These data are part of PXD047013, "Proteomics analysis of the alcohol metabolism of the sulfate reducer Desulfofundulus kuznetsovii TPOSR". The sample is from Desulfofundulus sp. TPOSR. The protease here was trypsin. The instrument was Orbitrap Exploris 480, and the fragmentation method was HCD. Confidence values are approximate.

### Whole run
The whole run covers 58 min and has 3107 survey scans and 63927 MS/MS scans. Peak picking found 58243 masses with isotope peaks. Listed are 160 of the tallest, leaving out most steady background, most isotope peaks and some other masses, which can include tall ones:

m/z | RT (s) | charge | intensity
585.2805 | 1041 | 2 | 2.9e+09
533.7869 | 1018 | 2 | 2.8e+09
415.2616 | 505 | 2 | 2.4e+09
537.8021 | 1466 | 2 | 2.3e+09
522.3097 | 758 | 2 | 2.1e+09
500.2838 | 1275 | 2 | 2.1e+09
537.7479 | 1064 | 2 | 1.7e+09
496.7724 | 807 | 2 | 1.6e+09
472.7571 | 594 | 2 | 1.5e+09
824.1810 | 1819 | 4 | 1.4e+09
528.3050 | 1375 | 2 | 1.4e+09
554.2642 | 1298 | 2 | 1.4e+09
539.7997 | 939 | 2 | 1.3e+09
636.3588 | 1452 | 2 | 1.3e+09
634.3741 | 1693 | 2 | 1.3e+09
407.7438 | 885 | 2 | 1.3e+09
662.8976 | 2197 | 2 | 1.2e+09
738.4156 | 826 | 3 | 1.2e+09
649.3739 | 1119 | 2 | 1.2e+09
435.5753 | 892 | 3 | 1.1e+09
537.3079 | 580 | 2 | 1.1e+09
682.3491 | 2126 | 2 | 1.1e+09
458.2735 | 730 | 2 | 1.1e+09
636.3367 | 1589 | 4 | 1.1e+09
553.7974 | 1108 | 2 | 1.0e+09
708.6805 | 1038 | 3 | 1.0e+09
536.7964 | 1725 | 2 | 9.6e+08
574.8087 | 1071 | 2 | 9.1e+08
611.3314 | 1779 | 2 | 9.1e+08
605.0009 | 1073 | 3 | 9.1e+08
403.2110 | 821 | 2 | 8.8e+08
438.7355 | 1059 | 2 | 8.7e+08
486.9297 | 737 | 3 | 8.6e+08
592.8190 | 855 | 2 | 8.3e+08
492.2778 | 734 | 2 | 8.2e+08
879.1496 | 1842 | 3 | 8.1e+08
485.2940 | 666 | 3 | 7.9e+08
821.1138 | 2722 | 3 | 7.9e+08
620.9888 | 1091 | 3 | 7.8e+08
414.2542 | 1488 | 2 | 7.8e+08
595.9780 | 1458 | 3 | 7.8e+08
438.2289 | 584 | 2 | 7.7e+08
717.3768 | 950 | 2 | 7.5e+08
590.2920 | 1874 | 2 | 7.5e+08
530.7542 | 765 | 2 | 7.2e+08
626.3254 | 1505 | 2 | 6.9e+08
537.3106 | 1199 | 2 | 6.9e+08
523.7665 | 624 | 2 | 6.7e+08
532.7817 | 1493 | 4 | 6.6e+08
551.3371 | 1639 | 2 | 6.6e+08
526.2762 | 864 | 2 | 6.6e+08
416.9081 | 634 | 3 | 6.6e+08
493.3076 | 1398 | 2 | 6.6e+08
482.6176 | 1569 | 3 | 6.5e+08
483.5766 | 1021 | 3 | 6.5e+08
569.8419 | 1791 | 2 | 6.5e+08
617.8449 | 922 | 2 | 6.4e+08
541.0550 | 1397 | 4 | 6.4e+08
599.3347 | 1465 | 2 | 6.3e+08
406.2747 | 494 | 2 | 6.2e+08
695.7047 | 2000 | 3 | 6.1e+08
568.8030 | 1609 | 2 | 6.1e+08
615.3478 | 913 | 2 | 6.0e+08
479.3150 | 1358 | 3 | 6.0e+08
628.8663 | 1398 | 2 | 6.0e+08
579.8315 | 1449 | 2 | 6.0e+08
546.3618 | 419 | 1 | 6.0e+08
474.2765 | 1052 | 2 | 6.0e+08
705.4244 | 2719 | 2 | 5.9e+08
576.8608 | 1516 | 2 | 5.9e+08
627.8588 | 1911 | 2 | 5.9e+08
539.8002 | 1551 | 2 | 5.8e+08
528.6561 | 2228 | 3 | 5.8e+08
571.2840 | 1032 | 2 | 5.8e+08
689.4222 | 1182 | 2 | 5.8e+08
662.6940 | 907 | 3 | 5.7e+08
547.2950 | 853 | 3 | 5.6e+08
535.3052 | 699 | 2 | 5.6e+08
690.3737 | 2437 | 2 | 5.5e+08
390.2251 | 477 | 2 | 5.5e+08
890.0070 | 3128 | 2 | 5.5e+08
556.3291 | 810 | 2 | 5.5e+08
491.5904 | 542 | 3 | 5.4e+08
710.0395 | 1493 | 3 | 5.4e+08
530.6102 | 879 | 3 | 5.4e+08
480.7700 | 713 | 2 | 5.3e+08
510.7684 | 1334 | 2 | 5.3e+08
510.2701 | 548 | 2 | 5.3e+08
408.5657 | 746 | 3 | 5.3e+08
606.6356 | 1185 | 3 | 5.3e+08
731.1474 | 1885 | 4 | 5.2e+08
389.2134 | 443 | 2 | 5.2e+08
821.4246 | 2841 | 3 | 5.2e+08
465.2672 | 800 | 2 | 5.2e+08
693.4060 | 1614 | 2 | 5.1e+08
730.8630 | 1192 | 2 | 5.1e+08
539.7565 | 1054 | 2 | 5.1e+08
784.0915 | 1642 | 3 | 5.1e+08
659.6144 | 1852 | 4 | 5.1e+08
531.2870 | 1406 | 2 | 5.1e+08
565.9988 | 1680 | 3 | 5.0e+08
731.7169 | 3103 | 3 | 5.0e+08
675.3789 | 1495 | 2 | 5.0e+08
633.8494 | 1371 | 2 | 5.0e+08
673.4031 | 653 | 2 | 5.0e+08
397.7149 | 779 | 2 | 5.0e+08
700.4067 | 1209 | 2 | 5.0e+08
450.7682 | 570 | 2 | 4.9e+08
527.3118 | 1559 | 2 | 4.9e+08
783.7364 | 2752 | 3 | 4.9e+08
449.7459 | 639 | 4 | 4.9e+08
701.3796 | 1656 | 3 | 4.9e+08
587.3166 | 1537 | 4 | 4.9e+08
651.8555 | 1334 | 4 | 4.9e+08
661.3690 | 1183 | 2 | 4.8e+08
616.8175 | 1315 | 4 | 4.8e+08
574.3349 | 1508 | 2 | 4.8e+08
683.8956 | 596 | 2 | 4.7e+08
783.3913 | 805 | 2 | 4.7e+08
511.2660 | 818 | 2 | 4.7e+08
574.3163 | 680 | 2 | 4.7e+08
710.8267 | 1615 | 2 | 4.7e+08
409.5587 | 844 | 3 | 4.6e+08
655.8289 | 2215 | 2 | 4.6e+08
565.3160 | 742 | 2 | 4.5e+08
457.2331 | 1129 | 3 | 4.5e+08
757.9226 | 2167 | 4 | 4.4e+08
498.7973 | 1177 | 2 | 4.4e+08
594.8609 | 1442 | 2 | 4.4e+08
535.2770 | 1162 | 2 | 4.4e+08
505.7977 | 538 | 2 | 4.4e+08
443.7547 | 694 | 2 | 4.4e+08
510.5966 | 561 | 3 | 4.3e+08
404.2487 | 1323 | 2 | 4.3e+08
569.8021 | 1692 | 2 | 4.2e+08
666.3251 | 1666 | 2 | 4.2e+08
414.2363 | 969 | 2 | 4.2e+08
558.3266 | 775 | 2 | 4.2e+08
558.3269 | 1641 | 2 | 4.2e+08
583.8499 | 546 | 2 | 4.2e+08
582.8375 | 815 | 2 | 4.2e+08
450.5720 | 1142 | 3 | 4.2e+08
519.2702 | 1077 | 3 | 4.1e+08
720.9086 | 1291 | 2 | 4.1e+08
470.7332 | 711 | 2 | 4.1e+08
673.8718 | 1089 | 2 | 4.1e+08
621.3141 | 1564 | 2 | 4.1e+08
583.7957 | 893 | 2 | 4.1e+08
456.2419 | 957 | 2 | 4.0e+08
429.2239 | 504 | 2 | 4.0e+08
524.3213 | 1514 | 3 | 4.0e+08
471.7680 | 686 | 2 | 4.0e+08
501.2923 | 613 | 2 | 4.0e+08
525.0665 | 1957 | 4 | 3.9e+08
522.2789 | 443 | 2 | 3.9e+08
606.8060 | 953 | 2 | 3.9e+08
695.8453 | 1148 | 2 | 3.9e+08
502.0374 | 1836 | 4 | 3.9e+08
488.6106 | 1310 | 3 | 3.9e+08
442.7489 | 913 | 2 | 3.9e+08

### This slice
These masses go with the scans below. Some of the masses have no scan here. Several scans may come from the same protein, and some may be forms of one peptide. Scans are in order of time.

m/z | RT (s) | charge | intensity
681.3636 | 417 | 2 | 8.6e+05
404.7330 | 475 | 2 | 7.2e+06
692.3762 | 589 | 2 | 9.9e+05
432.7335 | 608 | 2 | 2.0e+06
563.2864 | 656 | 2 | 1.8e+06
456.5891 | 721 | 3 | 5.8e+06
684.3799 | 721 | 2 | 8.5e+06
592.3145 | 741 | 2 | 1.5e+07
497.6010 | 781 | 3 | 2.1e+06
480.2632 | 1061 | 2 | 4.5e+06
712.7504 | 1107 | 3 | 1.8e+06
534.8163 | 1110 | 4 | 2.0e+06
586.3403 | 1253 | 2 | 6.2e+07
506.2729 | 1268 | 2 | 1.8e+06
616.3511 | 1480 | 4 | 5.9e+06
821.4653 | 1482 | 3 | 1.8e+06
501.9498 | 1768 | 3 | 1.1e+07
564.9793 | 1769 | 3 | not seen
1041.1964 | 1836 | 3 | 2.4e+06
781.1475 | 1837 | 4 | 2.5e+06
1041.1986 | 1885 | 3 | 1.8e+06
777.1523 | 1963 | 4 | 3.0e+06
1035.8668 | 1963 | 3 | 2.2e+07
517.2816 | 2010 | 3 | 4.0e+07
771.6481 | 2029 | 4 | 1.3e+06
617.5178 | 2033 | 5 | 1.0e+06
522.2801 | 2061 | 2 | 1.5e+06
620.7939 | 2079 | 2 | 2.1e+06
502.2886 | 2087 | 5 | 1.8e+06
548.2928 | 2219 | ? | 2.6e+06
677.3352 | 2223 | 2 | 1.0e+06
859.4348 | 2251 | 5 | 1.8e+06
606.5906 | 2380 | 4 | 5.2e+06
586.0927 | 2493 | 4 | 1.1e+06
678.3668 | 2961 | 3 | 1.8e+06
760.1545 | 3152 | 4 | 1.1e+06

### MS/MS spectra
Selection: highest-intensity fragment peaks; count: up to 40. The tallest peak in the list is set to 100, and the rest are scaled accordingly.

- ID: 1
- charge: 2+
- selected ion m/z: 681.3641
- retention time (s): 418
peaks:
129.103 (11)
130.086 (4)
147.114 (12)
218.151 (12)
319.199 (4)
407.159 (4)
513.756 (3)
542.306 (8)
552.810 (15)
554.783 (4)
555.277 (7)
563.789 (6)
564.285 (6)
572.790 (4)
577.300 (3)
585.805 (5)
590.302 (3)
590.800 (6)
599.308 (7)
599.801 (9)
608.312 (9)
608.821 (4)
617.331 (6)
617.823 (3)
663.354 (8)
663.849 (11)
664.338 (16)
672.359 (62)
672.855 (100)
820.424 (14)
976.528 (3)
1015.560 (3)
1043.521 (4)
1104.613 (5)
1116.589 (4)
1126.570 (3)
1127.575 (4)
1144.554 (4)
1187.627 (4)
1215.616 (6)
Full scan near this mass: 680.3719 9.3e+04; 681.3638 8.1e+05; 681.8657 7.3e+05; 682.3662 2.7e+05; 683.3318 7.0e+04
Call: QEKRPPGSYTAK (firm, 99%)
From: Histidine biosynthesis bifunctional protein HisIE (hisI, A0A1M6IUC1, Desulfofundulus thermosubterraneus)
Peaks accounted for:
129.10 y1-H2O
130.09 y1-NH3
147.11 y1
218.15 y2
319.20 y3
513.76 b9-NH3++
542.31 b4
552.81 y10++
563.79 b10-H2O++
564.29 b10-NH3++
572.79 b10++
599.31 b11-H2O++
599.80 b11-NH3++
608.31 b11++
608.82 y11-NH3++
617.33 y11++
672.36 precursor-H2O++
672.86 precursor-NH3++
820.42 y8
976.53 y9
1043.52 b9
1104.61 y10
1116.59 a10
1126.57 b10-H2O
1127.58 b10-H2O M+1
1144.55 b10
1187.63 a11
1215.62 b11

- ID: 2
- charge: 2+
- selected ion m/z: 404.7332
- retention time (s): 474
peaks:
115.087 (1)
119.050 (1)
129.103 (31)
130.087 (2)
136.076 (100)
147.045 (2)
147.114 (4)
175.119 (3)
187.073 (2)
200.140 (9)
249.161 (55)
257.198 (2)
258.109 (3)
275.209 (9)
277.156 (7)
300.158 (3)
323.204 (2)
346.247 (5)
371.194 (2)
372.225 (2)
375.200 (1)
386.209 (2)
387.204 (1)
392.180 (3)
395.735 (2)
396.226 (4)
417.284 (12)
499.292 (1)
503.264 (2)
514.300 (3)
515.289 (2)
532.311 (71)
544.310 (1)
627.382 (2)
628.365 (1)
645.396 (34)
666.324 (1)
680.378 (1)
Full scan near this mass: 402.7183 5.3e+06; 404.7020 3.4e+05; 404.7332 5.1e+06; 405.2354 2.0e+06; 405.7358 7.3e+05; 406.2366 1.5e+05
Call: YLDAAKK (firm, 99%)
From: Large ribosomal subunit protein uL1 (rplA, A0A1M6LZI2, Desulfofundulus thermosubterraneus)
Peaks accounted for:
129.10 y1-H2O
130.09 y1-NH3
136.08 imm Y
147.11 y1
187.07 int. DA
200.14 int. AK
249.16 a2
257.20 y2-H2O
258.11 int. DAA
275.21 y2
277.16 b2
300.16 int. LDA
323.20 y6++
346.25 y3
371.19 int. LDAA
392.18 b3
417.28 y4
514.30 y5-H2O
515.29 y5-NH3
532.31 y5
627.38 y6-H2O
628.37 y6-NH3
645.40 y6

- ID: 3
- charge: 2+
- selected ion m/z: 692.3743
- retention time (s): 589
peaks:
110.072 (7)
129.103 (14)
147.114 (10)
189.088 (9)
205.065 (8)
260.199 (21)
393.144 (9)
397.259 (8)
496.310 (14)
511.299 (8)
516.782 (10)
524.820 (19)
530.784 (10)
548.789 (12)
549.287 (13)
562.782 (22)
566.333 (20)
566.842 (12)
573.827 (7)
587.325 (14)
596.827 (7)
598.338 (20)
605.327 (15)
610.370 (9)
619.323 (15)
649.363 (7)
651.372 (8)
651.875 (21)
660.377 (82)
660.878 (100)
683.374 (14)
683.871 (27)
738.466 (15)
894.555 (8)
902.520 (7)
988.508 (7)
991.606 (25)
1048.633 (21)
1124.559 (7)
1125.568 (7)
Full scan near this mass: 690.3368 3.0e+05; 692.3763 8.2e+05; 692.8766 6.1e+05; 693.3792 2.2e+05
Call: STM(ox)GPGVKVNHLK (firm, 99%)
From: Large ribosomal subunit protein uL1 (rplA, A0A1M6LZI2, Desulfofundulus thermosubterraneus)
Peaks accounted for:
110.07 imm H
129.10 y1-H2O
147.11 y1
189.09 b2
205.07 int. M(ox)G
260.20 y2
393.14 b4
397.26 y3
496.31 y9++
511.30 y4
524.82 y10++
562.78 b11++
598.34 y11++
610.37 y5
619.32 b12++
660.38 precursor-CH4SO++
660.88 precursor-CH4SO++ M+1
683.37 precursor-H2O++
683.87 precursor-NH3++
738.47 y6
894.56 y8
991.61 y9
1048.63 y10
1124.56 b11
1125.57 b11 M+1

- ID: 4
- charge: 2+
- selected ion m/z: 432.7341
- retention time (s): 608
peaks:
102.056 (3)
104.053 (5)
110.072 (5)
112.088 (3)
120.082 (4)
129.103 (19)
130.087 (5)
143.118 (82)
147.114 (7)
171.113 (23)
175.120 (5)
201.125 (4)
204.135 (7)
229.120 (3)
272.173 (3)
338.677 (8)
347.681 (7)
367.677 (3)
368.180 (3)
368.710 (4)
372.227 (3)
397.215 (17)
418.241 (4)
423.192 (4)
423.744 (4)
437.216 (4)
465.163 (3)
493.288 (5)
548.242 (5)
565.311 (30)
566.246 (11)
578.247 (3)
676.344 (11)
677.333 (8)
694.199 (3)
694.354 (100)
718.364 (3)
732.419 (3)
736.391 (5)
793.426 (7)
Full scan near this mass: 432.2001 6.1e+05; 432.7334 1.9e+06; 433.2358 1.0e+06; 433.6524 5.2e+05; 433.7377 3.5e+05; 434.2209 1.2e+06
Call: AVEFRDK (firm, 99%)
From: Chromosomal replication initiator protein DnaA (dnaA, A0A1M6D235, Desulfofundulus thermosubterraneus)
Peaks accounted for:
102.06 imm E
112.09 imm R-NH3
120.08 imm F
129.10 y1-H2O
130.09 y1-NH3
143.12 a2
147.11 y1
171.11 b2
201.13 int. VE-CO
229.12 int. VE
338.68 y5-H2O++
347.68 y5++
397.22 y6++
418.24 y3
565.31 y4
676.34 y5-H2O
677.33 y5-NH3
694.35 y5
793.43 y6

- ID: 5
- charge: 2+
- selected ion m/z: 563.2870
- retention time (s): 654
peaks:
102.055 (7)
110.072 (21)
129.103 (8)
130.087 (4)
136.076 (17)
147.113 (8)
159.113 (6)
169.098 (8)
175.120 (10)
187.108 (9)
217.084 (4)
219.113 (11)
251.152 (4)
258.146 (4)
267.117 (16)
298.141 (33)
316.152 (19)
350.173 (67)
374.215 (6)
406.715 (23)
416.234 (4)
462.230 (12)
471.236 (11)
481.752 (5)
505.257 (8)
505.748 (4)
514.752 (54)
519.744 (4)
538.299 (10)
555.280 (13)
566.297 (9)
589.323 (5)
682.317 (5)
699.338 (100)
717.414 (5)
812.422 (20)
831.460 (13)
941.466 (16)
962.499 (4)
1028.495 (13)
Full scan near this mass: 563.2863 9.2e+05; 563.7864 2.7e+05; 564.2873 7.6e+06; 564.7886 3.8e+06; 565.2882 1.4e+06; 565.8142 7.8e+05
Call: YMNKEALEK (good, 90%)
From: Histidine biosynthesis bifunctional protein HisIE (hisI, A0A1M6IUC1, Desulfofundulus thermosubterraneus)
Peaks accounted for:
102.06 imm E
129.10 y1-H2O
130.09 y1-NH3
136.08 imm Y
147.11 y1
258.15 y2-H2O
267.12 a2
416.23 y7++
481.75 y8++
589.32 y5
717.41 y6
831.46 y7
962.50 y8

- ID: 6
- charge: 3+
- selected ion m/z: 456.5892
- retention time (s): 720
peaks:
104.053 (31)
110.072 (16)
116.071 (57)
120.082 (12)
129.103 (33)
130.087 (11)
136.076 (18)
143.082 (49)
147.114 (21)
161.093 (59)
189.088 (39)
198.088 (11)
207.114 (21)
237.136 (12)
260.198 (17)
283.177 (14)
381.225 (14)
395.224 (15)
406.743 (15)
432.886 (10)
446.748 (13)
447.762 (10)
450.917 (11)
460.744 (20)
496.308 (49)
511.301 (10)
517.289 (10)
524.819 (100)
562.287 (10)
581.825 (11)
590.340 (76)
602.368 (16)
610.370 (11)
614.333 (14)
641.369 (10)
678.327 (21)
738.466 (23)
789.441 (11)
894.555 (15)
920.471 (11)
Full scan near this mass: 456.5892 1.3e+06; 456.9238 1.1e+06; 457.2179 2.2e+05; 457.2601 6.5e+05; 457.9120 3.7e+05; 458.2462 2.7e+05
Relative to scan 3, the neutral mass is about 15.99 Da lighter. Recurring here: scan 3's y1, y2, y4, y5, y6, y8, y9++ and y10++. Shifted by that mass, divided by the ion's charge: scan 3's y11++ to 590.34.
Call: STMGPGVKVNHLK (firm, 99%)
From: Large ribosomal subunit protein uL1 (rplA, A0A1M6LZI2, Desulfofundulus thermosubterraneus)
Peaks accounted for:
104.05 imm M
110.07 imm H
129.10 y1-H2O
130.09 y1-NH3
147.11 y1
161.09 a2
189.09 b2
260.20 y2
450.92 precursor-NH3+++
496.31 y9++
511.30 y4
524.82 y10++
581.83 y11-NH3++
590.34 y11++
610.37 y5
738.47 y6
894.56 y8

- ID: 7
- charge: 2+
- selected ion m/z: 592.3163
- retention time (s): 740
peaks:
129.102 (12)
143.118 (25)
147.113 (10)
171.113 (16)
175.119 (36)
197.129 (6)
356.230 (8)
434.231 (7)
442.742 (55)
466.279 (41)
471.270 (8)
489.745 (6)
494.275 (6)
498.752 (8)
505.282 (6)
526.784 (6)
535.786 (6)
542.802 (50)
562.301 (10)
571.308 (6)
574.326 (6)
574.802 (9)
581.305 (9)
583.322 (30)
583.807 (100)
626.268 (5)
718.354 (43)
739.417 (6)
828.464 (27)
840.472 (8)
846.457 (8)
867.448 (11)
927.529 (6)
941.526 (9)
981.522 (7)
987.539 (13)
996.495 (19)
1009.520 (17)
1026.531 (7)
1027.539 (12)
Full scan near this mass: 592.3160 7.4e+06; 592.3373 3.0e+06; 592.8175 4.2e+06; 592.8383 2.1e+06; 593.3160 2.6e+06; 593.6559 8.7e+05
Call: AVEFRDKYR (firm, 99%)
From: Chromosomal replication initiator protein DnaA (dnaA, A0A1M6D235, Desulfofundulus thermosubterraneus)
Peaks accounted for:
143.12 a2
171.11 b2
175.12 y1
434.23 y6-NH3++
442.74 y6++
466.28 y3
498.75 y7-NH3++
581.31 y4
583.81 precursor-NH3++
718.35 b6
846.46 b7
867.45 y6-NH3
981.52 a8
996.50 y7-NH3
1009.52 b8

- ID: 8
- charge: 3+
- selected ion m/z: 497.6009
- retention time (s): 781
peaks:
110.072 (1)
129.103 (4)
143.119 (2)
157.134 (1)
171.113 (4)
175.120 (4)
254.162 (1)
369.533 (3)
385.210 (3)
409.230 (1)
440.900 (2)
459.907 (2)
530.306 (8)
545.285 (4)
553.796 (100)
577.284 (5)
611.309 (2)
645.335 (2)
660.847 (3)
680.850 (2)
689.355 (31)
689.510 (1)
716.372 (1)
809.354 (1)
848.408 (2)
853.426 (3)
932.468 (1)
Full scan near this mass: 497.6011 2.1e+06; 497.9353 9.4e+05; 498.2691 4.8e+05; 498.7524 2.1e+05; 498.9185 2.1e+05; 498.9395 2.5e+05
Call: LGVDPRHADQQVR (firm, 99%)
From: Large ribosomal subunit protein uL1 (rplA, A0A1M6LZI2, Desulfofundulus thermosubterraneus)
Peaks accounted for:
110.07 imm H
143.12 a2
171.11 b2
175.12 y1
254.16 int. PR
385.21 b4
440.90 y11+++
459.91 y12+++
530.31 y4
553.80 y9++
577.28 int. PRHAD
611.31 y10++
645.34 y5
660.85 y11++
689.36 y12++
716.37 y6
853.43 y7

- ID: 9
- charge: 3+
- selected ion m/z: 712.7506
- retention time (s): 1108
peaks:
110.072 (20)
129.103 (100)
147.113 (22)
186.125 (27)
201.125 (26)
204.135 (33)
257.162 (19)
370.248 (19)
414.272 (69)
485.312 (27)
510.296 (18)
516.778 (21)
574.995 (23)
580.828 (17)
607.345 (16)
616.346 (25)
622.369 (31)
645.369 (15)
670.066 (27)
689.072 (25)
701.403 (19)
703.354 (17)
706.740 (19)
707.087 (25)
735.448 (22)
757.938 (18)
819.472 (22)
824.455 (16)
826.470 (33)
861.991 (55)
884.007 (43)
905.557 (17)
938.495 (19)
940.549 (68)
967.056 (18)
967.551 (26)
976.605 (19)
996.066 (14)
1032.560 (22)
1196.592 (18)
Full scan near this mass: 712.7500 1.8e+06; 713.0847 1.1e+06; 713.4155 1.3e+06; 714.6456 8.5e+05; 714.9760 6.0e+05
Call: AGKIEYRVDKAGIIHAPIGK (firm, 99%)
From: Large ribosomal subunit protein uL1 (rplA, A0A1M6LZI2, Desulfofundulus thermosubterraneus)
Peaks accounted for:
110.07 imm H
129.10 y1-H2O
147.11 y1
186.13 y2-H2O
204.14 y2
257.16 b3
370.25 b4
414.27 y4
485.31 y5
516.78 b9++
580.83 b10++
607.35 b11-H2O++
616.35 b11++
622.37 y6
670.07 y18+++
689.07 y19+++
701.40 b13++
706.74 precursor-H2O+++
735.45 y7
757.94 b14++
819.47 y15++
826.47 b15++
861.99 b16++
884.01 y16++
905.56 y9
940.55 y17++
967.06 b18++
967.55 b18++ M+1
976.61 y10
996.07 y18-NH3++
1032.56 b9

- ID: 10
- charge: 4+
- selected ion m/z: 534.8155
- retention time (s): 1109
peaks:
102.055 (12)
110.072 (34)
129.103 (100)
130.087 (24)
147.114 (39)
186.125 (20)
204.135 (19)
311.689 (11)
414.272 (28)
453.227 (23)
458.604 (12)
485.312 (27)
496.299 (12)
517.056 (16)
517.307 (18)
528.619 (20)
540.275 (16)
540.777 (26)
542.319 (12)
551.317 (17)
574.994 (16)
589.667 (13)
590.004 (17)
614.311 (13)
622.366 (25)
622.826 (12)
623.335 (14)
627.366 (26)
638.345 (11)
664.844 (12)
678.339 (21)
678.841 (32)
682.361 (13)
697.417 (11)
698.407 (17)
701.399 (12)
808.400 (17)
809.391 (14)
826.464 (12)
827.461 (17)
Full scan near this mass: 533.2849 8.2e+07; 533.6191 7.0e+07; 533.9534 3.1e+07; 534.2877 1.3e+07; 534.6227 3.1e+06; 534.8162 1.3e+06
The same neutral mass as scan 9, at another charge and at about the same time. Shared peaks include scan 9's b13++, b15++, y1, y2, y4, y5 and y6.
Call: AGKIEYRVDKAGIIHAPIGK (good, 90%)
From: Large ribosomal subunit protein uL1 (rplA, A0A1M6LZI2, Desulfofundulus thermosubterraneus)
Peaks accounted for:
102.06 imm E
110.07 imm H
129.10 y1-H2O
130.09 y1-NH3
147.11 y1
186.13 y2-H2O
204.14 y2
311.69 y6++
414.27 y4
485.31 y5
517.06 y19++++
517.31 y19++++ M+1
551.32 b15+++
574.99 b16+++
589.67 y16+++
590.00 y16+++ M+1
622.37 y6
627.37 y17+++
701.40 b13++
826.46 b15++

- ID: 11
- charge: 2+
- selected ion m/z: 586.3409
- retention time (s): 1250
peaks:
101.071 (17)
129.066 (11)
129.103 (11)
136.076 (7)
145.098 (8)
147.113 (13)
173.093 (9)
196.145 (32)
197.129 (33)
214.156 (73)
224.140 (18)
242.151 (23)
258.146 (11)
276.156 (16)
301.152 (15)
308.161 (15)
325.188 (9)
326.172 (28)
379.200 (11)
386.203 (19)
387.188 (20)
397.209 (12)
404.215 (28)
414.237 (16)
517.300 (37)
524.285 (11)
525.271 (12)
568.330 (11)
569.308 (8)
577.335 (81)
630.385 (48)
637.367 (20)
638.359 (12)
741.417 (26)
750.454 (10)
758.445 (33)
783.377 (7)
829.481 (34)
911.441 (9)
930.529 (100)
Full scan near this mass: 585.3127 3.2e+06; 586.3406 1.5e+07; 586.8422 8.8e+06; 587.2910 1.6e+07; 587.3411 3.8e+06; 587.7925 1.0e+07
Call: QITAQLIQEK (firm, 99%)
From: Chromosomal replication initiator protein DnaA (dnaA, A0A1M6D235, Desulfofundulus thermosubterraneus)
Peaks accounted for:
101.07 a1
129.10 y1-H2O
145.10 int. TA-CO
147.11 y1
173.09 int. TA
214.16 a2
224.14 b2-H2O
242.15 b2
258.15 y2-H2O
276.16 y2
301.15 int. TAQ
325.19 b3-H2O
326.17 b3-NH3
386.20 y3-H2O
387.19 y3-NH3
397.21 b4-NH3
404.22 y3
414.24 b4
517.30 y4
524.29 b5-H2O
525.27 b5-NH3
577.34 precursor-H2O++
630.39 y5
637.37 b6-H2O
638.36 b6-NH3
741.42 y6-NH3
750.45 b7-H2O
758.45 y6
829.48 y7
930.53 y8

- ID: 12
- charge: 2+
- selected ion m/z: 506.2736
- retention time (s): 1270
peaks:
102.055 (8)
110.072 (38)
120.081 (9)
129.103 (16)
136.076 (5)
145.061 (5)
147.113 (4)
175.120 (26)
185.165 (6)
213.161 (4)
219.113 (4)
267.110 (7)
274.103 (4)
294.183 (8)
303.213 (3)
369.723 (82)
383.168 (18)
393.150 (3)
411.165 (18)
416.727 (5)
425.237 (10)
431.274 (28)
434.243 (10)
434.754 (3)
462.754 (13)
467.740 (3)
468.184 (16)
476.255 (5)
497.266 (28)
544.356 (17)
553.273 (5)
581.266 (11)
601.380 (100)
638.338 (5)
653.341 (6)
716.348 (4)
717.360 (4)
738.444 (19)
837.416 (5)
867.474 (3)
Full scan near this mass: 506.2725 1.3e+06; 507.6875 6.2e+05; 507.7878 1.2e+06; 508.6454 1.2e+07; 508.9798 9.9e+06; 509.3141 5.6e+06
Call: SGEHGIGAKR (firm, 99%)
From: FAD-binding protein (GFC01_11545, A0A6N7IS55, Desulfofundulus thermobenzoicus)
Peaks accounted for:
102.06 imm E
110.07 imm H
145.06 b2
175.12 y1
267.11 int. EH
274.10 b3
303.21 y2
369.72 y7++
383.17 a4
393.15 b4-H2O
411.17 b4
425.24 y8-H2O++
431.27 y4
434.24 y8++
462.75 y9++
468.18 b5
497.27 precursor-H2O++
544.36 y5
553.27 a6
581.27 b6
601.38 y6
738.44 y7
837.42 b9
867.47 y8

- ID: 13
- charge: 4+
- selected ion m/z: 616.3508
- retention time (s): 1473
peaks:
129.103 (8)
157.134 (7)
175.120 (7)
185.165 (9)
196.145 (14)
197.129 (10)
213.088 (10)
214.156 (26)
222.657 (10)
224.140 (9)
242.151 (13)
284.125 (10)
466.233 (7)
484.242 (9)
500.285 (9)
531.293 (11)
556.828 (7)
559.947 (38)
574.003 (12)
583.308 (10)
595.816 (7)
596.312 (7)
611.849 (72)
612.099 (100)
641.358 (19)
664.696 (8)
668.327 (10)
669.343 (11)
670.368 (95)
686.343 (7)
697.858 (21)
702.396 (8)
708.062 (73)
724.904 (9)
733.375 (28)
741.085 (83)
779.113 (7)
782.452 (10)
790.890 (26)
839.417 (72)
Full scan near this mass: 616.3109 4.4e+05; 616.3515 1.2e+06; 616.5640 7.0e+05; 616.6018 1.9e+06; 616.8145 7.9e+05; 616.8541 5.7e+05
Call: QIVISSDRPPKEIPTLEDRLR (firm, 99%)
From: Chromosomal replication initiator protein DnaA (dnaA, A0A1M6D235, Desulfofundulus thermosubterraneus)
Peaks accounted for:
175.12 y1
214.16 a2
222.66 y3++
224.14 b2-H2O
242.15 b2
500.29 y8++
556.83 y9++
574.00 y14+++
611.85 precursor-H2O++++
612.10 precursor-NH3++++
641.36 y16+++
670.37 y17+++
708.06 y18+++
741.09 y19+++
782.45 y13++

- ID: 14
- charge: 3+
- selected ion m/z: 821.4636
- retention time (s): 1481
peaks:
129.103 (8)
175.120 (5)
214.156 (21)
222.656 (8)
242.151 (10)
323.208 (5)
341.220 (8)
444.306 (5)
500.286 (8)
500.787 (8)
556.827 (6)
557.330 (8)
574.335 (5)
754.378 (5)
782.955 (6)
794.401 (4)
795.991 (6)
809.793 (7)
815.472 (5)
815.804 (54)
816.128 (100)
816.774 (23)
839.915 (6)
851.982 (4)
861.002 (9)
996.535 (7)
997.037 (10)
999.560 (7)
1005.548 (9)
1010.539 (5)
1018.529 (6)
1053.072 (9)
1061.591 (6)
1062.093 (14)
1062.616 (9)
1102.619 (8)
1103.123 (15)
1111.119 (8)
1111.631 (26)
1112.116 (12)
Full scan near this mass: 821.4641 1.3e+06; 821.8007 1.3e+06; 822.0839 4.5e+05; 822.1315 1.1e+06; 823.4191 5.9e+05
Same neutral mass as scan 13, at another charge and at about the same time. The peaks in common include scan 13's b2, y1, y3++, y8++ and y9++.
Call: QIVISSDRPPKEIPTLEDRLR (good, 90%)
From: Chromosomal replication initiator protein DnaA (dnaA, A0A1M6D235, Desulfofundulus thermosubterraneus)
Peaks accounted for:
175.12 y1
214.16 a2
222.66 y3++
242.15 b2
323.21 b3-H2O
341.22 b3
444.31 y3
500.29 y8++
500.79 y8++ M+1
556.83 y9++
557.33 y9++ M+1
815.47 precursor-H2O+++
851.98 y14-NH3++
999.56 y8
1053.07 y18-NH3++
1061.59 y18++
1062.09 y18++ M+1
1102.62 y19-NH3++
1103.12 y19-NH3++ M+1
1111.12 y19++

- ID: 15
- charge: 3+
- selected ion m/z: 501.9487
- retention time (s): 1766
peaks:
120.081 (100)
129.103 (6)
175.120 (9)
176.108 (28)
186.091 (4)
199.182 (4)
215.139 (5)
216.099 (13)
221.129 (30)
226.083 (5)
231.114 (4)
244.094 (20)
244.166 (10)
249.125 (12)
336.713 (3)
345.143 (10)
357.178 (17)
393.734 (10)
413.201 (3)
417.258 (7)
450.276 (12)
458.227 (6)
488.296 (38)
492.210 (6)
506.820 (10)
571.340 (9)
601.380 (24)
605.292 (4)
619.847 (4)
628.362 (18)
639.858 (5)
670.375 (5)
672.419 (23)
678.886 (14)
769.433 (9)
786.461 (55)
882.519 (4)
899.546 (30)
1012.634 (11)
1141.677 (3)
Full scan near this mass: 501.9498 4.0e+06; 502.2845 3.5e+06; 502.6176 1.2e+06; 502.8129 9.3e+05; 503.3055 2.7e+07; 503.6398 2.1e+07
Call: FTNELINAIANKR (firm, 99%)
From: Chromosomal replication initiator protein DnaA (dnaA, A0A1M6D235, Desulfofundulus thermosubterraneus)
Peaks accounted for:
120.08 imm F
175.12 y1
216.10 int. TN
221.13 a2
226.08 int. NE-H2O
231.11 b2-H2O
244.09 int. NE
249.13 b2
336.71 y6++
345.14 int. TNE
357.18 int. NEL
393.73 y7++
417.26 y3
450.28 y8++
458.23 int. TNEL
488.30 y4
492.21 b4
506.82 y9++
571.34 y10++
601.38 y5
605.29 b5
619.85 y11-NH3++
628.36 y11++
670.38 y12-NH3++
672.42 y6
678.89 y12++
769.43 y7-NH3
786.46 y7
882.52 y8-NH3
899.55 y8
1012.63 y9
1141.68 y10

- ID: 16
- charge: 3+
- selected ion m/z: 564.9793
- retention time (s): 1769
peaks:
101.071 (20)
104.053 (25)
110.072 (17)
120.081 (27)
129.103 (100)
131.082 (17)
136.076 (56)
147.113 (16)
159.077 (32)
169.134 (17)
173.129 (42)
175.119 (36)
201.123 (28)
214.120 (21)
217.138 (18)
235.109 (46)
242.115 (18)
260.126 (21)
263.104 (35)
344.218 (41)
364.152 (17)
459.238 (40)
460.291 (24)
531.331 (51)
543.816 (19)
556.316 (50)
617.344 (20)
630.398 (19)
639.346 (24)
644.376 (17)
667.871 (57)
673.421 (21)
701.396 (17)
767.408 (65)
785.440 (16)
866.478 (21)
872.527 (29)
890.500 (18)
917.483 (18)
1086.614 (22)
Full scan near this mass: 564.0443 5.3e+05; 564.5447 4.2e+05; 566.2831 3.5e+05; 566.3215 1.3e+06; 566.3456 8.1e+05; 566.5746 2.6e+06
Call: TGTVTFDVAQAVKEVK (firm, 99%)
From: Large ribosomal subunit protein uL1 (rplA, A0A1M6LZI2, Desulfofundulus thermosubterraneus)
Peaks accounted for:
101.07 imm Q
120.08 imm F
129.10 y1-H2O
131.08 a2
147.11 y1
159.08 b2
242.12 b3-H2O
260.13 b3
364.15 int. TFD
543.82 y10++
617.34 y11++
667.87 y12++
673.42 y6
872.53 y8
1086.61 y10

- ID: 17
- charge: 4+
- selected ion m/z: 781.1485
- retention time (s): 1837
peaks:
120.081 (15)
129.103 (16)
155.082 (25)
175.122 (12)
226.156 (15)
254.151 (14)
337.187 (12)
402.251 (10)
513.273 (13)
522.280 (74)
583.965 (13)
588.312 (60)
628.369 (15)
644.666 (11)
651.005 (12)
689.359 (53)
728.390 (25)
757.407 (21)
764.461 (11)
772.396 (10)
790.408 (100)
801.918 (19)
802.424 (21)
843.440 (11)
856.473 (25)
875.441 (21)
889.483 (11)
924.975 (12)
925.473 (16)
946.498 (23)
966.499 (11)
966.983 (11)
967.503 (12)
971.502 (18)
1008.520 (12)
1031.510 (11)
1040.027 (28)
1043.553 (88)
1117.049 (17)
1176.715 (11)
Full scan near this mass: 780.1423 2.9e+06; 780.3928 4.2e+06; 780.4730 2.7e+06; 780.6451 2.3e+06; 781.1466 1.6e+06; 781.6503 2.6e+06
Call: MNKILEVDRENLFM(ox)VTEPGVTTGEVQR (good, 90%)
From: FAD-binding protein (GFC01_11545, A0A6N7IS55, Desulfofundulus thermobenzoicus)
Peaks accounted for:
120.08 imm F
155.08 int. PG
175.12 y1
254.15 int. PGV
402.25 y3
513.27 y4-H2O
522.28 y10++
583.97 b14+++
588.31 y5
689.36 y6
728.39 b12++
772.40 y7-H2O
790.41 y7
801.92 b13++
802.42 b13++ M+1
875.44 b14++
889.48 y8
924.98 b15++
925.47 b8-H2O
946.50 y9
966.50 b16-H2O++
966.98 b16-NH3++
1031.51 b17-NH3++
1040.03 b17++
1043.55 y10
1117.05 b19++

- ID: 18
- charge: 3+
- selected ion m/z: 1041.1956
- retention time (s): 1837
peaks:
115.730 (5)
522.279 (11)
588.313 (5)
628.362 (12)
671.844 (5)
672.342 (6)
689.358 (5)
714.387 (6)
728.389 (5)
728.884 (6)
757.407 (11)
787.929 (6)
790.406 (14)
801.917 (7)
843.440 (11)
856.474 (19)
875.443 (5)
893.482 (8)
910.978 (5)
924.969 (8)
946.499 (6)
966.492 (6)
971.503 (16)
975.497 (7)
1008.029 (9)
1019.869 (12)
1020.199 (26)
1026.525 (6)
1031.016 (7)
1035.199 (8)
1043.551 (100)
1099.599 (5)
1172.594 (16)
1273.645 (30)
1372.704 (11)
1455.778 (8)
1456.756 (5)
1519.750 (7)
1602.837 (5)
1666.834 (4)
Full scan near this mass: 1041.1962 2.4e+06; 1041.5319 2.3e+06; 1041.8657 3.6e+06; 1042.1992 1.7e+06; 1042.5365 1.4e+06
Same neutral mass as scan 17, in a different charge state and at about the same time. The peaks in common include scan 17's b14++, b15++, y5, y6, y7, y9, y10 and y10++.
Call: MNKILEVDRENLFM(ox)VTEPGVTTGEVQR (good, 90%)
From: FAD-binding protein (GFC01_11545, A0A6N7IS55, Desulfofundulus thermobenzoicus)
Peaks accounted for:
522.28 y10++
588.31 y5
671.84 b11++
672.34 y6-NH3
689.36 y6
728.39 b12++
728.88 b12++ M+1
790.41 y7
801.92 b13++
875.44 b14++
924.97 b15++
946.50 y9
966.49 b16-H2O++
975.50 b16++
1019.87 precursor-CH4SO+++
1020.20 precursor-CH4SO+++ M+1
1026.53 y10-NH3
1031.02 b17-H2O++
1035.20 precursor-H2O+++
1043.55 y10
1099.60 b9
1172.59 y11
1273.65 y12
1372.70 y13
1455.78 b12
1519.75 y14
1602.84 b13
1666.83 y15

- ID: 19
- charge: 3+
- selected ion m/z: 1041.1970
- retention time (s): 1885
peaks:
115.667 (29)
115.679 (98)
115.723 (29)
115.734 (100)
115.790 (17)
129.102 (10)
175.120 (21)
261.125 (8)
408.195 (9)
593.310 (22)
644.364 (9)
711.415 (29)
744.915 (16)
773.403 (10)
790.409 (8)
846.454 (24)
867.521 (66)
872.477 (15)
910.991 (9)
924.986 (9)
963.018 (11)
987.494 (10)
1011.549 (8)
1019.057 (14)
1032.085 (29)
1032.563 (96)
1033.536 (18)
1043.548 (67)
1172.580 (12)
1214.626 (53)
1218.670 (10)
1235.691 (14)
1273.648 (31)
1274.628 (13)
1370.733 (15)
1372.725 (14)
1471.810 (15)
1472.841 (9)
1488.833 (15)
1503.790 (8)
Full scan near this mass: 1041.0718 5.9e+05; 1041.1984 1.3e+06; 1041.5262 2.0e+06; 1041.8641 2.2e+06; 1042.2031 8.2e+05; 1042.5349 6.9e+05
Call: M(ox)NKILEVDRENLFMVTEPGVTTGEVQR (tentative, 40%) or MNKILEVDRENLFM(ox)VTEPGVTTGEVQR (speculative, 20%)
From: FAD-binding protein (GFC01_11545, A0A6N7IS55, Desulfofundulus thermobenzoicus), if the peptide is right
Peaks accounted for, assuming the first:
175.12 y1
790.41 y7
924.99 b15++
1043.55 y10
1172.58 y11
1273.65 y12
1372.73 y13

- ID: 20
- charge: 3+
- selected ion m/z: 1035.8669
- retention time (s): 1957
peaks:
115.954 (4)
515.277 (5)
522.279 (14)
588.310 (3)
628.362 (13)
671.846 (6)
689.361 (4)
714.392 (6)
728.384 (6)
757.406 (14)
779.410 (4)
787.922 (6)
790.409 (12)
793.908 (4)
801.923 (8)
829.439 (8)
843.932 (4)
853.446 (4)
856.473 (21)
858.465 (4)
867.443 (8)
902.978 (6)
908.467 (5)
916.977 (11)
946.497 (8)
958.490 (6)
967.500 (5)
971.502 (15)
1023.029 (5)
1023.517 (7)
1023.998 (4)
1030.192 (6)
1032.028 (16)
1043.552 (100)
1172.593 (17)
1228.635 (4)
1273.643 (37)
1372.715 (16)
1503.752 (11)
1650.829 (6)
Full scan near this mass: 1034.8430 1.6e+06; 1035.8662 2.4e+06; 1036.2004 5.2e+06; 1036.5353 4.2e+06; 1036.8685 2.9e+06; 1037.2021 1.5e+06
Relative to scan 17, this peptide measures about 15.99 Da lighter. Recurring here: scan 17's b12++, b13++, y5, y6, y7, y9, y10 and y10++. Shifted by that mass, divided by the ion's charge: scan 17's b14++ to 867.44, b15++ to 916.98, b17++ to 1032.03.
Call: MNKILEVDRENLFMVTEPGVTTGEVQR (good, 90%)
From: FAD-binding protein (GFC01_11545, A0A6N7IS55, Desulfofundulus thermobenzoicus)
Peaks accounted for:
522.28 y10++
588.31 y5
671.85 b11++
689.36 y6
728.38 b12++
790.41 y7
801.92 b13++
867.44 b14++
908.47 b15-NH3++
916.98 b15++
946.50 y9
958.49 b16-H2O++
967.50 b16++
1023.52 b17-NH3++
1030.19 precursor-NH3+++
1032.03 b17++
1043.55 y10
1172.59 y11
1228.64 b10
1273.64 y12
1372.72 y13
1503.75 y14
1650.83 y15

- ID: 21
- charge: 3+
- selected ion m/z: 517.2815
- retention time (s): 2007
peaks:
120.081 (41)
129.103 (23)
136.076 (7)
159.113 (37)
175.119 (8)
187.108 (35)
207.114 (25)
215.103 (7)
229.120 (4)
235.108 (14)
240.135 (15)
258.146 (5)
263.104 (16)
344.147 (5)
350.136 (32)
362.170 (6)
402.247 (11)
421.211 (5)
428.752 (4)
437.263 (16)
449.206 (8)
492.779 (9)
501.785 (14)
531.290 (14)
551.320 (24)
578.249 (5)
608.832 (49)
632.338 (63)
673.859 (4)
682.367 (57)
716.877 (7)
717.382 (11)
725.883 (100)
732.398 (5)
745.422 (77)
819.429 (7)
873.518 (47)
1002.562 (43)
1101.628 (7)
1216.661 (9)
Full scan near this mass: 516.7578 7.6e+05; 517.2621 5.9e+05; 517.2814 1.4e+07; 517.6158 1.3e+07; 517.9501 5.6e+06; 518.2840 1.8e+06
Call: VSFDT(fo)TKLVENLR (tentative, 60%) or VSFDTT(fo)KLVENLR (speculative, 25%)
From: a variant or close relative of Large ribosomal subunit protein uL1 (rplA, A0A1M6LZI2, Desulfofundulus thermosubterraneus)
Peaks accounted for, assuming the first:
120.08 imm F
159.11 a2
175.12 y1
187.11 b2
207.11 int. SF-CO
229.12 int. VE
235.11 int. SF
263.10 int. FD
350.14 int. SFD
402.25 y3
421.21 a4
449.21 b4
531.29 y4
551.32 y9++
578.25 b5
608.83 y10++
673.86 y11-NH3++
682.37 y11++
716.88 y12-H2O++
717.38 y12-H2O++ M+1
725.88 y12++
1101.63 y9
1216.66 y10

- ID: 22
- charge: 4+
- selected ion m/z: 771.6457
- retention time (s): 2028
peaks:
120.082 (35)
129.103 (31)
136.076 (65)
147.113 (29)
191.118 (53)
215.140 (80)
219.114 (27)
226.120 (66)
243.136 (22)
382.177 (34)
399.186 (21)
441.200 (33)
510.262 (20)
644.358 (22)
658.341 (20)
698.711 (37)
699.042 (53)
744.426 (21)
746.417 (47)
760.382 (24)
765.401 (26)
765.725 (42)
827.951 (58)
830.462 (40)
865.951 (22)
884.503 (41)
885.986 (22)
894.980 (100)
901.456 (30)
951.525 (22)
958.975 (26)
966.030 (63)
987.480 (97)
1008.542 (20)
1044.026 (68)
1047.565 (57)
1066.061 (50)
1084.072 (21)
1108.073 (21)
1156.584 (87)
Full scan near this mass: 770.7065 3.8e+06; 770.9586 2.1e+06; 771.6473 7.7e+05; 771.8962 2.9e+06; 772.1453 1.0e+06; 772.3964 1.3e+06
Call: ELTDLSLPQIGDAFGGRDHTTVLHAYEK (good, 90%)
From: Chromosomal replication initiator protein DnaA (dnaA, A0A1M6D235, Desulfofundulus thermosubterraneus)
Peaks accounted for:
120.08 imm F
129.10 y1-H2O
136.08 imm Y
147.11 y1
215.14 a2
243.14 b2
441.20 b4-H2O
510.26 y4
865.95 y15++
901.46 y16++
958.98 y17++
987.48 y18++
1044.03 y19++
1108.07 y20++
1156.58 y21++

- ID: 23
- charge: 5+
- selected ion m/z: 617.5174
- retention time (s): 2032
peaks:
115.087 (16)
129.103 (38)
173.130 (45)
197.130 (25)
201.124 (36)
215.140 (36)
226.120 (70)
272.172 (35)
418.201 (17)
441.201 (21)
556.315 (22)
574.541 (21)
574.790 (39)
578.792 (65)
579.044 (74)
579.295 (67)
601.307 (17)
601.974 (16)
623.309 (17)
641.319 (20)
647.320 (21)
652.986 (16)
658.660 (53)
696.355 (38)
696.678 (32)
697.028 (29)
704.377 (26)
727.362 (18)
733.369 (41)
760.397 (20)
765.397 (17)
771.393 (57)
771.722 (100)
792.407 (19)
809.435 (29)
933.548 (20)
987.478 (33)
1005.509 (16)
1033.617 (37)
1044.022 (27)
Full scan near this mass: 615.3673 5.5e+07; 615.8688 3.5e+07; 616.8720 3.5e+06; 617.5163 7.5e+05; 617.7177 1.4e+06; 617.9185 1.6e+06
Call: ELTDLSLPQIGDAFGGRDHTTVLHAYEK (good, 90%)
From: Chromosomal replication initiator protein DnaA (dnaA, A0A1M6D235, Desulfofundulus thermosubterraneus)
Peaks accounted for:
129.10 y1-H2O
215.14 a2
441.20 b4-H2O
601.31 y16+++
641.32 b6-H2O
647.32 y5
658.66 y18+++
696.36 y19+++
771.39 y21+++
771.72 y21+++ M+1
792.41 y14++
987.48 y18++
1044.02 y19++

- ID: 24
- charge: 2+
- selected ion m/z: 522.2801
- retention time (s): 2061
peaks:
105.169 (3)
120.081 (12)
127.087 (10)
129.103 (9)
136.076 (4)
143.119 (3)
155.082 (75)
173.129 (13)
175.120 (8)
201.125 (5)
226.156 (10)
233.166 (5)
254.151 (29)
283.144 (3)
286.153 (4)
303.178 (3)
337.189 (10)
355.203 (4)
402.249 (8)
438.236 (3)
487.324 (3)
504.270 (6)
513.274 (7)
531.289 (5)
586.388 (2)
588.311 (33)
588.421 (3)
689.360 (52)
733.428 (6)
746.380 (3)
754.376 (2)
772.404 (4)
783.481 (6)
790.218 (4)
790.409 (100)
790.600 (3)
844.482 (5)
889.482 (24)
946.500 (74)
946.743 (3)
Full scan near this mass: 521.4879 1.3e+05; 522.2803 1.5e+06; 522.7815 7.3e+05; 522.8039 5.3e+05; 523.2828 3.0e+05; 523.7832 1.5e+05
Relative to scan 20, the neutral mass is about 2062.03 Da lighter. The peaks in common include that scan's y5, y6, y7 and y9.
Call: PGVTTGEVQR (firm, 99%)
From: FAD-binding protein (GFC01_11545, A0A6N7IS55, Desulfofundulus thermobenzoicus)
Peaks accounted for:
127.09 a2
155.08 b2
173.13 int. VT-CO
175.12 y1
201.13 int. VT
226.16 a3
254.15 b3
286.15 y2-NH3
303.18 y2
337.19 b4-H2O
355.20 b4
402.25 y3
438.24 b5-H2O
513.27 b6
531.29 y4
588.31 y5
689.36 y6
772.40 y7-H2O
790.41 y7
889.48 y8
946.50 y9

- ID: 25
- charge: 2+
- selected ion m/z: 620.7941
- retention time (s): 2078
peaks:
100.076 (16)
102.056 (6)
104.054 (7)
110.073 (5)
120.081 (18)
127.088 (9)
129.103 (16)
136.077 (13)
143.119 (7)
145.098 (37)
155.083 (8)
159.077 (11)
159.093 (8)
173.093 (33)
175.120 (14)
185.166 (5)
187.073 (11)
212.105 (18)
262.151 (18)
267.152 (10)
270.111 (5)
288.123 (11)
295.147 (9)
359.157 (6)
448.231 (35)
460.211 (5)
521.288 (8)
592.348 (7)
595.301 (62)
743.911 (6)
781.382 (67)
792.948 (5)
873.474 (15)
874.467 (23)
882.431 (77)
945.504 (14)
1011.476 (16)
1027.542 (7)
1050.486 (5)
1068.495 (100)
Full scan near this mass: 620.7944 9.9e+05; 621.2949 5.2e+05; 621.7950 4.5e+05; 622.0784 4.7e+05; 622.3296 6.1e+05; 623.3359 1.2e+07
Call: ATGETWFWSR (firm, 99%)
From: Histidine biosynthesis bifunctional protein HisIE (hisI, A0A1M6IUC1, Desulfofundulus thermosubterraneus)
Peaks accounted for:
102.06 imm E
120.08 imm F
145.10 a2
155.08 b2-H2O
159.08 int. TG
159.09 imm W
173.09 b2
175.12 y1
187.07 int. GE
212.11 b3-H2O
262.15 y2
270.11 int. TGE-H2O
288.12 int. TGE
359.16 b4
448.23 y3
460.21 b5
595.30 y4
781.38 y5
882.43 y6
1011.48 y7
1050.49 y8-H2O
1068.50 y8

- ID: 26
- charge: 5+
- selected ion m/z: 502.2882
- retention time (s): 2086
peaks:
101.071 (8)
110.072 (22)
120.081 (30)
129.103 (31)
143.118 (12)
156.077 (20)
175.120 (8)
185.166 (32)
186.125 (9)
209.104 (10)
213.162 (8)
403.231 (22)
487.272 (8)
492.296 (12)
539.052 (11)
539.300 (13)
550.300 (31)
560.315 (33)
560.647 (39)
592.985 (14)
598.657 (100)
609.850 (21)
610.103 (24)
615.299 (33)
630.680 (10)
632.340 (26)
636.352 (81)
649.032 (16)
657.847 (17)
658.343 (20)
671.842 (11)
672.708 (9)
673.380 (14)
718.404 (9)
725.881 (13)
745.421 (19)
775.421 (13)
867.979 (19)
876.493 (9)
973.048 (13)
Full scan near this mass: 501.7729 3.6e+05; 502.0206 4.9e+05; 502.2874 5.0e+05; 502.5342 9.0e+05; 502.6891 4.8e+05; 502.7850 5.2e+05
Call: AGIIHAPIGKVS(fo)FDTTKLVENLR (speculative, 15%) or AGIIHAPIGKVSFDT(fo)TKLVENLR (speculative, 10%) or AGIIHAPIGKVSFDTT(fo)KLVENLR (speculative, 10%)
From: a variant or close relative of Large ribosomal subunit protein uL1 (rplA, A0A1M6LZI2, Desulfofundulus thermosubterraneus), if the peptide is right
Peaks accounted for, assuming the first:
101.07 a2
110.07 imm H
120.08 imm F
175.12 y1
492.30 b5
649.03 y17+++
672.71 y18+++
718.40 y19+++
725.88 y12++
775.42 y13++
867.98 y15++
973.05 y17++

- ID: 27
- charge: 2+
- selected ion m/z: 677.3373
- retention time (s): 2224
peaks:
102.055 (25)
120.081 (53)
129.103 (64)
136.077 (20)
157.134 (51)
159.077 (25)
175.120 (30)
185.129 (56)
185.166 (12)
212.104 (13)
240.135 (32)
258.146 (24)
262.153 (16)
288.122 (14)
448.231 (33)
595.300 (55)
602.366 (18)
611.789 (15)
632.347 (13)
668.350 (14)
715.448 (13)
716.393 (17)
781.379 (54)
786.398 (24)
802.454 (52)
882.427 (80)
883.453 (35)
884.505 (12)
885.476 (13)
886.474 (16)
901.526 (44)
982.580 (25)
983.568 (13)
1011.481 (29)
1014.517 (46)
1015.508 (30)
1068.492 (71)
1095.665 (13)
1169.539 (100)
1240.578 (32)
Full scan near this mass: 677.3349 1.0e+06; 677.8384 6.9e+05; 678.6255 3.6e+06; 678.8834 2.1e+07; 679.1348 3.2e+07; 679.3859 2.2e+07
Relative to scan 25, this peptide measures about 113.09 Da heavier. Shared peaks include scan 25's y1, y2, y3, y4, y5, y6 and y8.
Call: LATGETWFWSR (firm, 99%)
From: Histidine biosynthesis bifunctional protein HisIE (hisI, A0A1M6IUC1, Desulfofundulus thermosubterraneus)
Peaks accounted for:
102.06 imm E
120.08 imm F
157.13 a2
159.08 int. TG
175.12 y1
185.13 b2
262.15 y2
288.12 int. TGE
448.23 y3
595.30 y4
611.79 y10-H2O++
781.38 y5
882.43 y6
1068.49 y8
1169.54 y9
1240.58 y10

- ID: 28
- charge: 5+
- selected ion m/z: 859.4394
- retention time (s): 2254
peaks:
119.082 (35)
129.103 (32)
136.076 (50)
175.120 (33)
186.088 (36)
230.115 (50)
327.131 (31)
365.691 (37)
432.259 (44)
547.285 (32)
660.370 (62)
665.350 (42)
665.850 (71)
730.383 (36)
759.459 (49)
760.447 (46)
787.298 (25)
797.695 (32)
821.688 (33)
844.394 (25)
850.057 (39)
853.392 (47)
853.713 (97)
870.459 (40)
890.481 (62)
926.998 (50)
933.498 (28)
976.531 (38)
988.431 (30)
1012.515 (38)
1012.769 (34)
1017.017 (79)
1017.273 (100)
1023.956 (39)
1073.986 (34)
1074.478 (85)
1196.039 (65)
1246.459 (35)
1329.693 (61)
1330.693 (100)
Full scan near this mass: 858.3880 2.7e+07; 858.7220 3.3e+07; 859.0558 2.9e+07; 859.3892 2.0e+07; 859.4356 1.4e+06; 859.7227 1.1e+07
Call: TQEEFFHTFNTLYEANKQIVISSDRPPKEIPTLEDR (tentative, 60%)
From: Chromosomal replication initiator protein DnaA (dnaA, A0A1M6D235, Desulfofundulus thermosubterraneus), if the peptide is right
Peaks accounted for:
136.08 imm Y
175.12 y1
230.12 b2
365.69 y6++
730.38 y6
870.46 y15++
927.00 y16++
933.50 y24+++
976.53 y17++

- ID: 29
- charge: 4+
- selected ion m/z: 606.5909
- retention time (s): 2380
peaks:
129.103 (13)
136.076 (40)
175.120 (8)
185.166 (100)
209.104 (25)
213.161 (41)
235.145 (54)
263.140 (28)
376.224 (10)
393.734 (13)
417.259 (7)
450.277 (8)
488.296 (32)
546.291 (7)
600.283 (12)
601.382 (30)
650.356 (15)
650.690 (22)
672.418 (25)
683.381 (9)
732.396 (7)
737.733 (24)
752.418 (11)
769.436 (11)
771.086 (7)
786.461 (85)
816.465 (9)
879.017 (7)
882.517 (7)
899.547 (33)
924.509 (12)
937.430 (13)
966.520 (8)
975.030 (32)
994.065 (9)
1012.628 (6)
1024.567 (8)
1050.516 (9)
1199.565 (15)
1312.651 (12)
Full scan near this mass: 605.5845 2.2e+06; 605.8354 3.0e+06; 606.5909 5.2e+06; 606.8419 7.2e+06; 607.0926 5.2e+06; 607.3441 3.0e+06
Relative to scan 15, the neutral mass is about 919.51 Da heavier. Recurring here: scan 15's y4, y5, y6, y7, y7++, y8, y8++ and y9.
Call: IVYVTSEKFTNELINAIANKR (firm, 99%)
From: Chromosomal replication initiator protein DnaA (dnaA, A0A1M6D235, Desulfofundulus thermosubterraneus)
Peaks accounted for:
136.08 imm Y
175.12 y1
185.17 a2
213.16 b2
235.15 int. VY-CO
263.14 int. VY
376.22 b3
393.73 y7++
417.26 y3
450.28 y8++
488.30 y4
601.38 y5
650.36 y17+++
650.69 y17+++ M+1
672.42 y6
683.38 y18+++
737.73 y19+++
752.42 y13++
769.44 y7-NH3
786.46 y7
816.47 y14++
882.52 y8-NH3
899.55 y8
924.51 y16++
966.52 y17-NH3++
975.03 y17++
1012.63 y9
1024.57 y18++

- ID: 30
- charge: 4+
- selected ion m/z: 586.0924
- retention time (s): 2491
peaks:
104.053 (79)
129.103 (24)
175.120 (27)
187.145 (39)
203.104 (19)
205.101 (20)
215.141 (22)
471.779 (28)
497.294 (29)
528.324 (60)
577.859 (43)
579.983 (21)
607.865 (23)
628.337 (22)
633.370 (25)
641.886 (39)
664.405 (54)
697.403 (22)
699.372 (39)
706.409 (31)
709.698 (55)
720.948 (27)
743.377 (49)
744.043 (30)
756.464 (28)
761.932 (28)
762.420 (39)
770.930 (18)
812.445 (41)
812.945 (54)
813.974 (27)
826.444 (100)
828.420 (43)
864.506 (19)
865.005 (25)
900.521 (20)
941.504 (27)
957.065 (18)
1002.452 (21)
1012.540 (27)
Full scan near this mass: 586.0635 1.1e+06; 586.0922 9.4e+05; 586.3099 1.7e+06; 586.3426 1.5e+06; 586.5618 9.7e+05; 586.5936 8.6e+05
Call: ISTQLATDALLEQAIKEIKQK (good, 90%)
From: Chromosomal replication initiator protein DnaA (dnaA, A0A1M6D235, Desulfofundulus thermosubterraneus)
Peaks accounted for:
129.10 y1-H2O
607.87 y10++
664.41 y11++
697.40 b7-H2O
720.95 y12++
756.46 y13++
813.97 y14++
864.51 y15++
865.01 y15++ M+1

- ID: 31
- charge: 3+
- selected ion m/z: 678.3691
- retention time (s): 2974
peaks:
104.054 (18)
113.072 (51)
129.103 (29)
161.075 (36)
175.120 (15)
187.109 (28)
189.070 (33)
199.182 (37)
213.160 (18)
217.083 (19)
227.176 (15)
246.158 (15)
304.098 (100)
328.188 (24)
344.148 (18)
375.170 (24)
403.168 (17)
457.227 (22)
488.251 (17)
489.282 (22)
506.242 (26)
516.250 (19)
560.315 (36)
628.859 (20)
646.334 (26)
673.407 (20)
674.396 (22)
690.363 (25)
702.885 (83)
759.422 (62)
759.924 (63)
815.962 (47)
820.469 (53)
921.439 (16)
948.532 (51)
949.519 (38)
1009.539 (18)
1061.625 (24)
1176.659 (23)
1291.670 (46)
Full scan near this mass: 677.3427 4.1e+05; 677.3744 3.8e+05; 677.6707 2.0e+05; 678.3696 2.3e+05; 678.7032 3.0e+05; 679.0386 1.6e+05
Call: GMDVLLIDDIQFLAGKER (firm, 99%)
From: Chromosomal replication initiator protein DnaA (dnaA, A0A1M6D235, Desulfofundulus thermosubterraneus)
Peaks accounted for:
104.05 imm M
161.08 a2
175.12 y1
189.07 b2
199.18 int. LL-CO
213.16 int. VL
227.18 int. LL
304.10 b3
328.19 int. DVL
344.15 int. IDD
375.17 a4
403.17 b4
489.28 y4
516.25 b5
560.32 y5
646.33 y11++
673.41 y6
702.89 y12++
759.42 y13++
759.92 y13++ M+1
815.96 y14++
820.47 y7
948.53 y8
1061.63 y9
1176.66 y10
1291.67 y11

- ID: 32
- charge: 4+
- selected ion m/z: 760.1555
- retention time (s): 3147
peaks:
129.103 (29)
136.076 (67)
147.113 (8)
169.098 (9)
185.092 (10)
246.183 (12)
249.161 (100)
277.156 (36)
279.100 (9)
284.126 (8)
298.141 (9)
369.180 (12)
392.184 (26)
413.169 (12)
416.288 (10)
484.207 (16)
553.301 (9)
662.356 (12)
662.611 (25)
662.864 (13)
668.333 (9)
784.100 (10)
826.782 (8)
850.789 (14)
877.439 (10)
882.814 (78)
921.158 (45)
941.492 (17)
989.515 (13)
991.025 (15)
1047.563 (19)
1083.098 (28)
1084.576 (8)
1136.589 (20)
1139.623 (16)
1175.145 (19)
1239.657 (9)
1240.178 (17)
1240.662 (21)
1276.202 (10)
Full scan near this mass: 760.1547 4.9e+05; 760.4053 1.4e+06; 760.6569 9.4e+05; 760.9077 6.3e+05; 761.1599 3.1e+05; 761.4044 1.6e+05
Call: LYDPAEALALVKEMASAKFDETVEVAVK (firm, 99%)
From: Large ribosomal subunit protein uL1 (rplA, A0A1M6LZI2, Desulfofundulus thermosubterraneus)
Peaks accounted for:
129.10 y1-H2O
136.08 imm Y
147.11 y1
169.10 int. PA
246.18 y2
249.16 a2
277.16 b2
279.10 int. YD
284.13 int. DPA
298.14 int. PAE
369.18 int. PAEA
392.18 b3
413.17 int. DPAE
416.29 y4
553.30 int. PAEALA
662.36 y25++++
662.61 y25++++ M+1
662.86 y25++++ M+2
826.78 y23+++
877.44 y16++
882.81 y25+++
921.16 y26+++
941.49 y17++
989.52 y9
991.03 y18++
1047.56 y19++
1083.10 y20++
1136.59 y10
1139.62 y21++
1175.15 y22++
1239.66 y23++

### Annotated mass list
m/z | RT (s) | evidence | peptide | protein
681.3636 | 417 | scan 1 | QEKRPPGSYTAK | hisI
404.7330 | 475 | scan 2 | YLDAAKK | rplA
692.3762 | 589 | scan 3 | STM(ox)GPGVKVNHLK | rplA
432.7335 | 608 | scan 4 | AVEFRDK | dnaA
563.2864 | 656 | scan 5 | YMNKEALEK | hisI
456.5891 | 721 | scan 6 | STMGPGVKVNHLK | rplA
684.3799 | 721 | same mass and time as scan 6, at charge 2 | STMGPGVKVNHLK | rplA
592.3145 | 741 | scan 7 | AVEFRDKYR | dnaA
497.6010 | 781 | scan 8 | LGVDPRHADQQVR | rplA
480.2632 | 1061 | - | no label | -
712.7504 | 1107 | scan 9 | AGKIEYRVDKAGIIHAPIGK | rplA
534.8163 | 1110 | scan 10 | AGKIEYRVDKAGIIHAPIGK | rplA
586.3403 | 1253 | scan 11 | QITAQLIQEK | dnaA
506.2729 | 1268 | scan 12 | SGEHGIGAKR | FAD-binding protein (A0A6N7IS55)
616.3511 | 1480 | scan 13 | QIVISSDRPPKEIPTLEDRLR | dnaA
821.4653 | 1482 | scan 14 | QIVISSDRPPKEIPTLEDRLR | dnaA
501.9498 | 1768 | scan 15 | FTNELINAIANKR | dnaA
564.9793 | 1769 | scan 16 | TGTVTFDVAQAVKEVK | rplA
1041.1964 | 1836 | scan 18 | MNKILEVDRENLFM(ox)VTEPGVTTGEVQR | FAD-binding protein (A0A6N7IS55)
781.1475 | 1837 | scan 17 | MNKILEVDRENLFM(ox)VTEPGVTTGEVQR | FAD-binding protein (A0A6N7IS55)
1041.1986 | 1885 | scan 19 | M(ox)NKILEVDRENLFMVTEPGVTTGEVQR (only a guess) | FAD-binding protein (A0A6N7IS55), if the peptide is right
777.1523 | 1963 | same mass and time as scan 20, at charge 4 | MNKILEVDRENLFMVTEPGVTTGEVQR | FAD-binding protein (A0A6N7IS55)
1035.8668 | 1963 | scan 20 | MNKILEVDRENLFMVTEPGVTTGEVQR | FAD-binding protein (A0A6N7IS55)
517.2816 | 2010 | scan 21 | VSFDT(fo)TKLVENLR (site uncertain) | a variant or close relative of rplA
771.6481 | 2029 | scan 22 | ELTDLSLPQIGDAFGGRDHTTVLHAYEK | dnaA
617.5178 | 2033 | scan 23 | ELTDLSLPQIGDAFGGRDHTTVLHAYEK | dnaA
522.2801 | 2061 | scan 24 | PGVTTGEVQR | FAD-binding protein (A0A6N7IS55)
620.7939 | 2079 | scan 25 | ATGETWFWSR | hisI
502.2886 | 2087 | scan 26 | AGIIHAPIGKVS(fo)FDTTKLVENLR (only a guess) | a variant or close relative of rplA, if the peptide is right
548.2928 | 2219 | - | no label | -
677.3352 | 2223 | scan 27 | LATGETWFWSR | hisI
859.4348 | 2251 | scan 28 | TQEEFFHTFNTLYEANKQIVISSDRPPKEIPTLEDR (uncertain) | dnaA, if the peptide is right
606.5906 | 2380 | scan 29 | IVYVTSEKFTNELINAIANKR | dnaA
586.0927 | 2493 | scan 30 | ISTQLATDALLEQAIKEIKQK | dnaA
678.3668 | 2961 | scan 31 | GMDVLLIDDIQFLAGKER | dnaA
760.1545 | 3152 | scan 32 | LYDPAEALALVKEMASAKFDETVEVAVK | rplA

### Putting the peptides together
- Scans 1, 5, 25 and 27: 4 peptides of Histidine biosynthesis bifunctional protein HisIE (hisI, A0A1M6IUC1, Desulfofundulus thermosubterraneus). These scans cover residues 33-41, 43-53 and 171-182 of its 250 residues.
- Scans 2, 3, 6, 8, 9, 10, 16, 21 and 32: 7 peptides of Large ribosomal subunit protein uL1 (rplA, A0A1M6LZI2, Desulfofundulus thermosubterraneus) or of its close relatives. Scan 26 may belong here too.
- Scans 4, 7, 11, 13, 14, 15, 22, 23, 29, 30 and 31: 9 peptides of Chromosomal replication initiator protein DnaA (dnaA, A0A1M6D235, Desulfofundulus thermosubterraneus). These scans cover residues 174-221, 239-259, 350-359 and 393-441 of its 446 residues. Scan 28 may belong here too.
- Scans 12, 17, 18, 20 and 24: 3 peptides of FAD-binding protein (GFC01_11545, A0A6N7IS55, Desulfofundulus thermobenzoicus). These scans cover residues 100-126 and 424-433 of its 471 residues. Scan 19 may belong here too.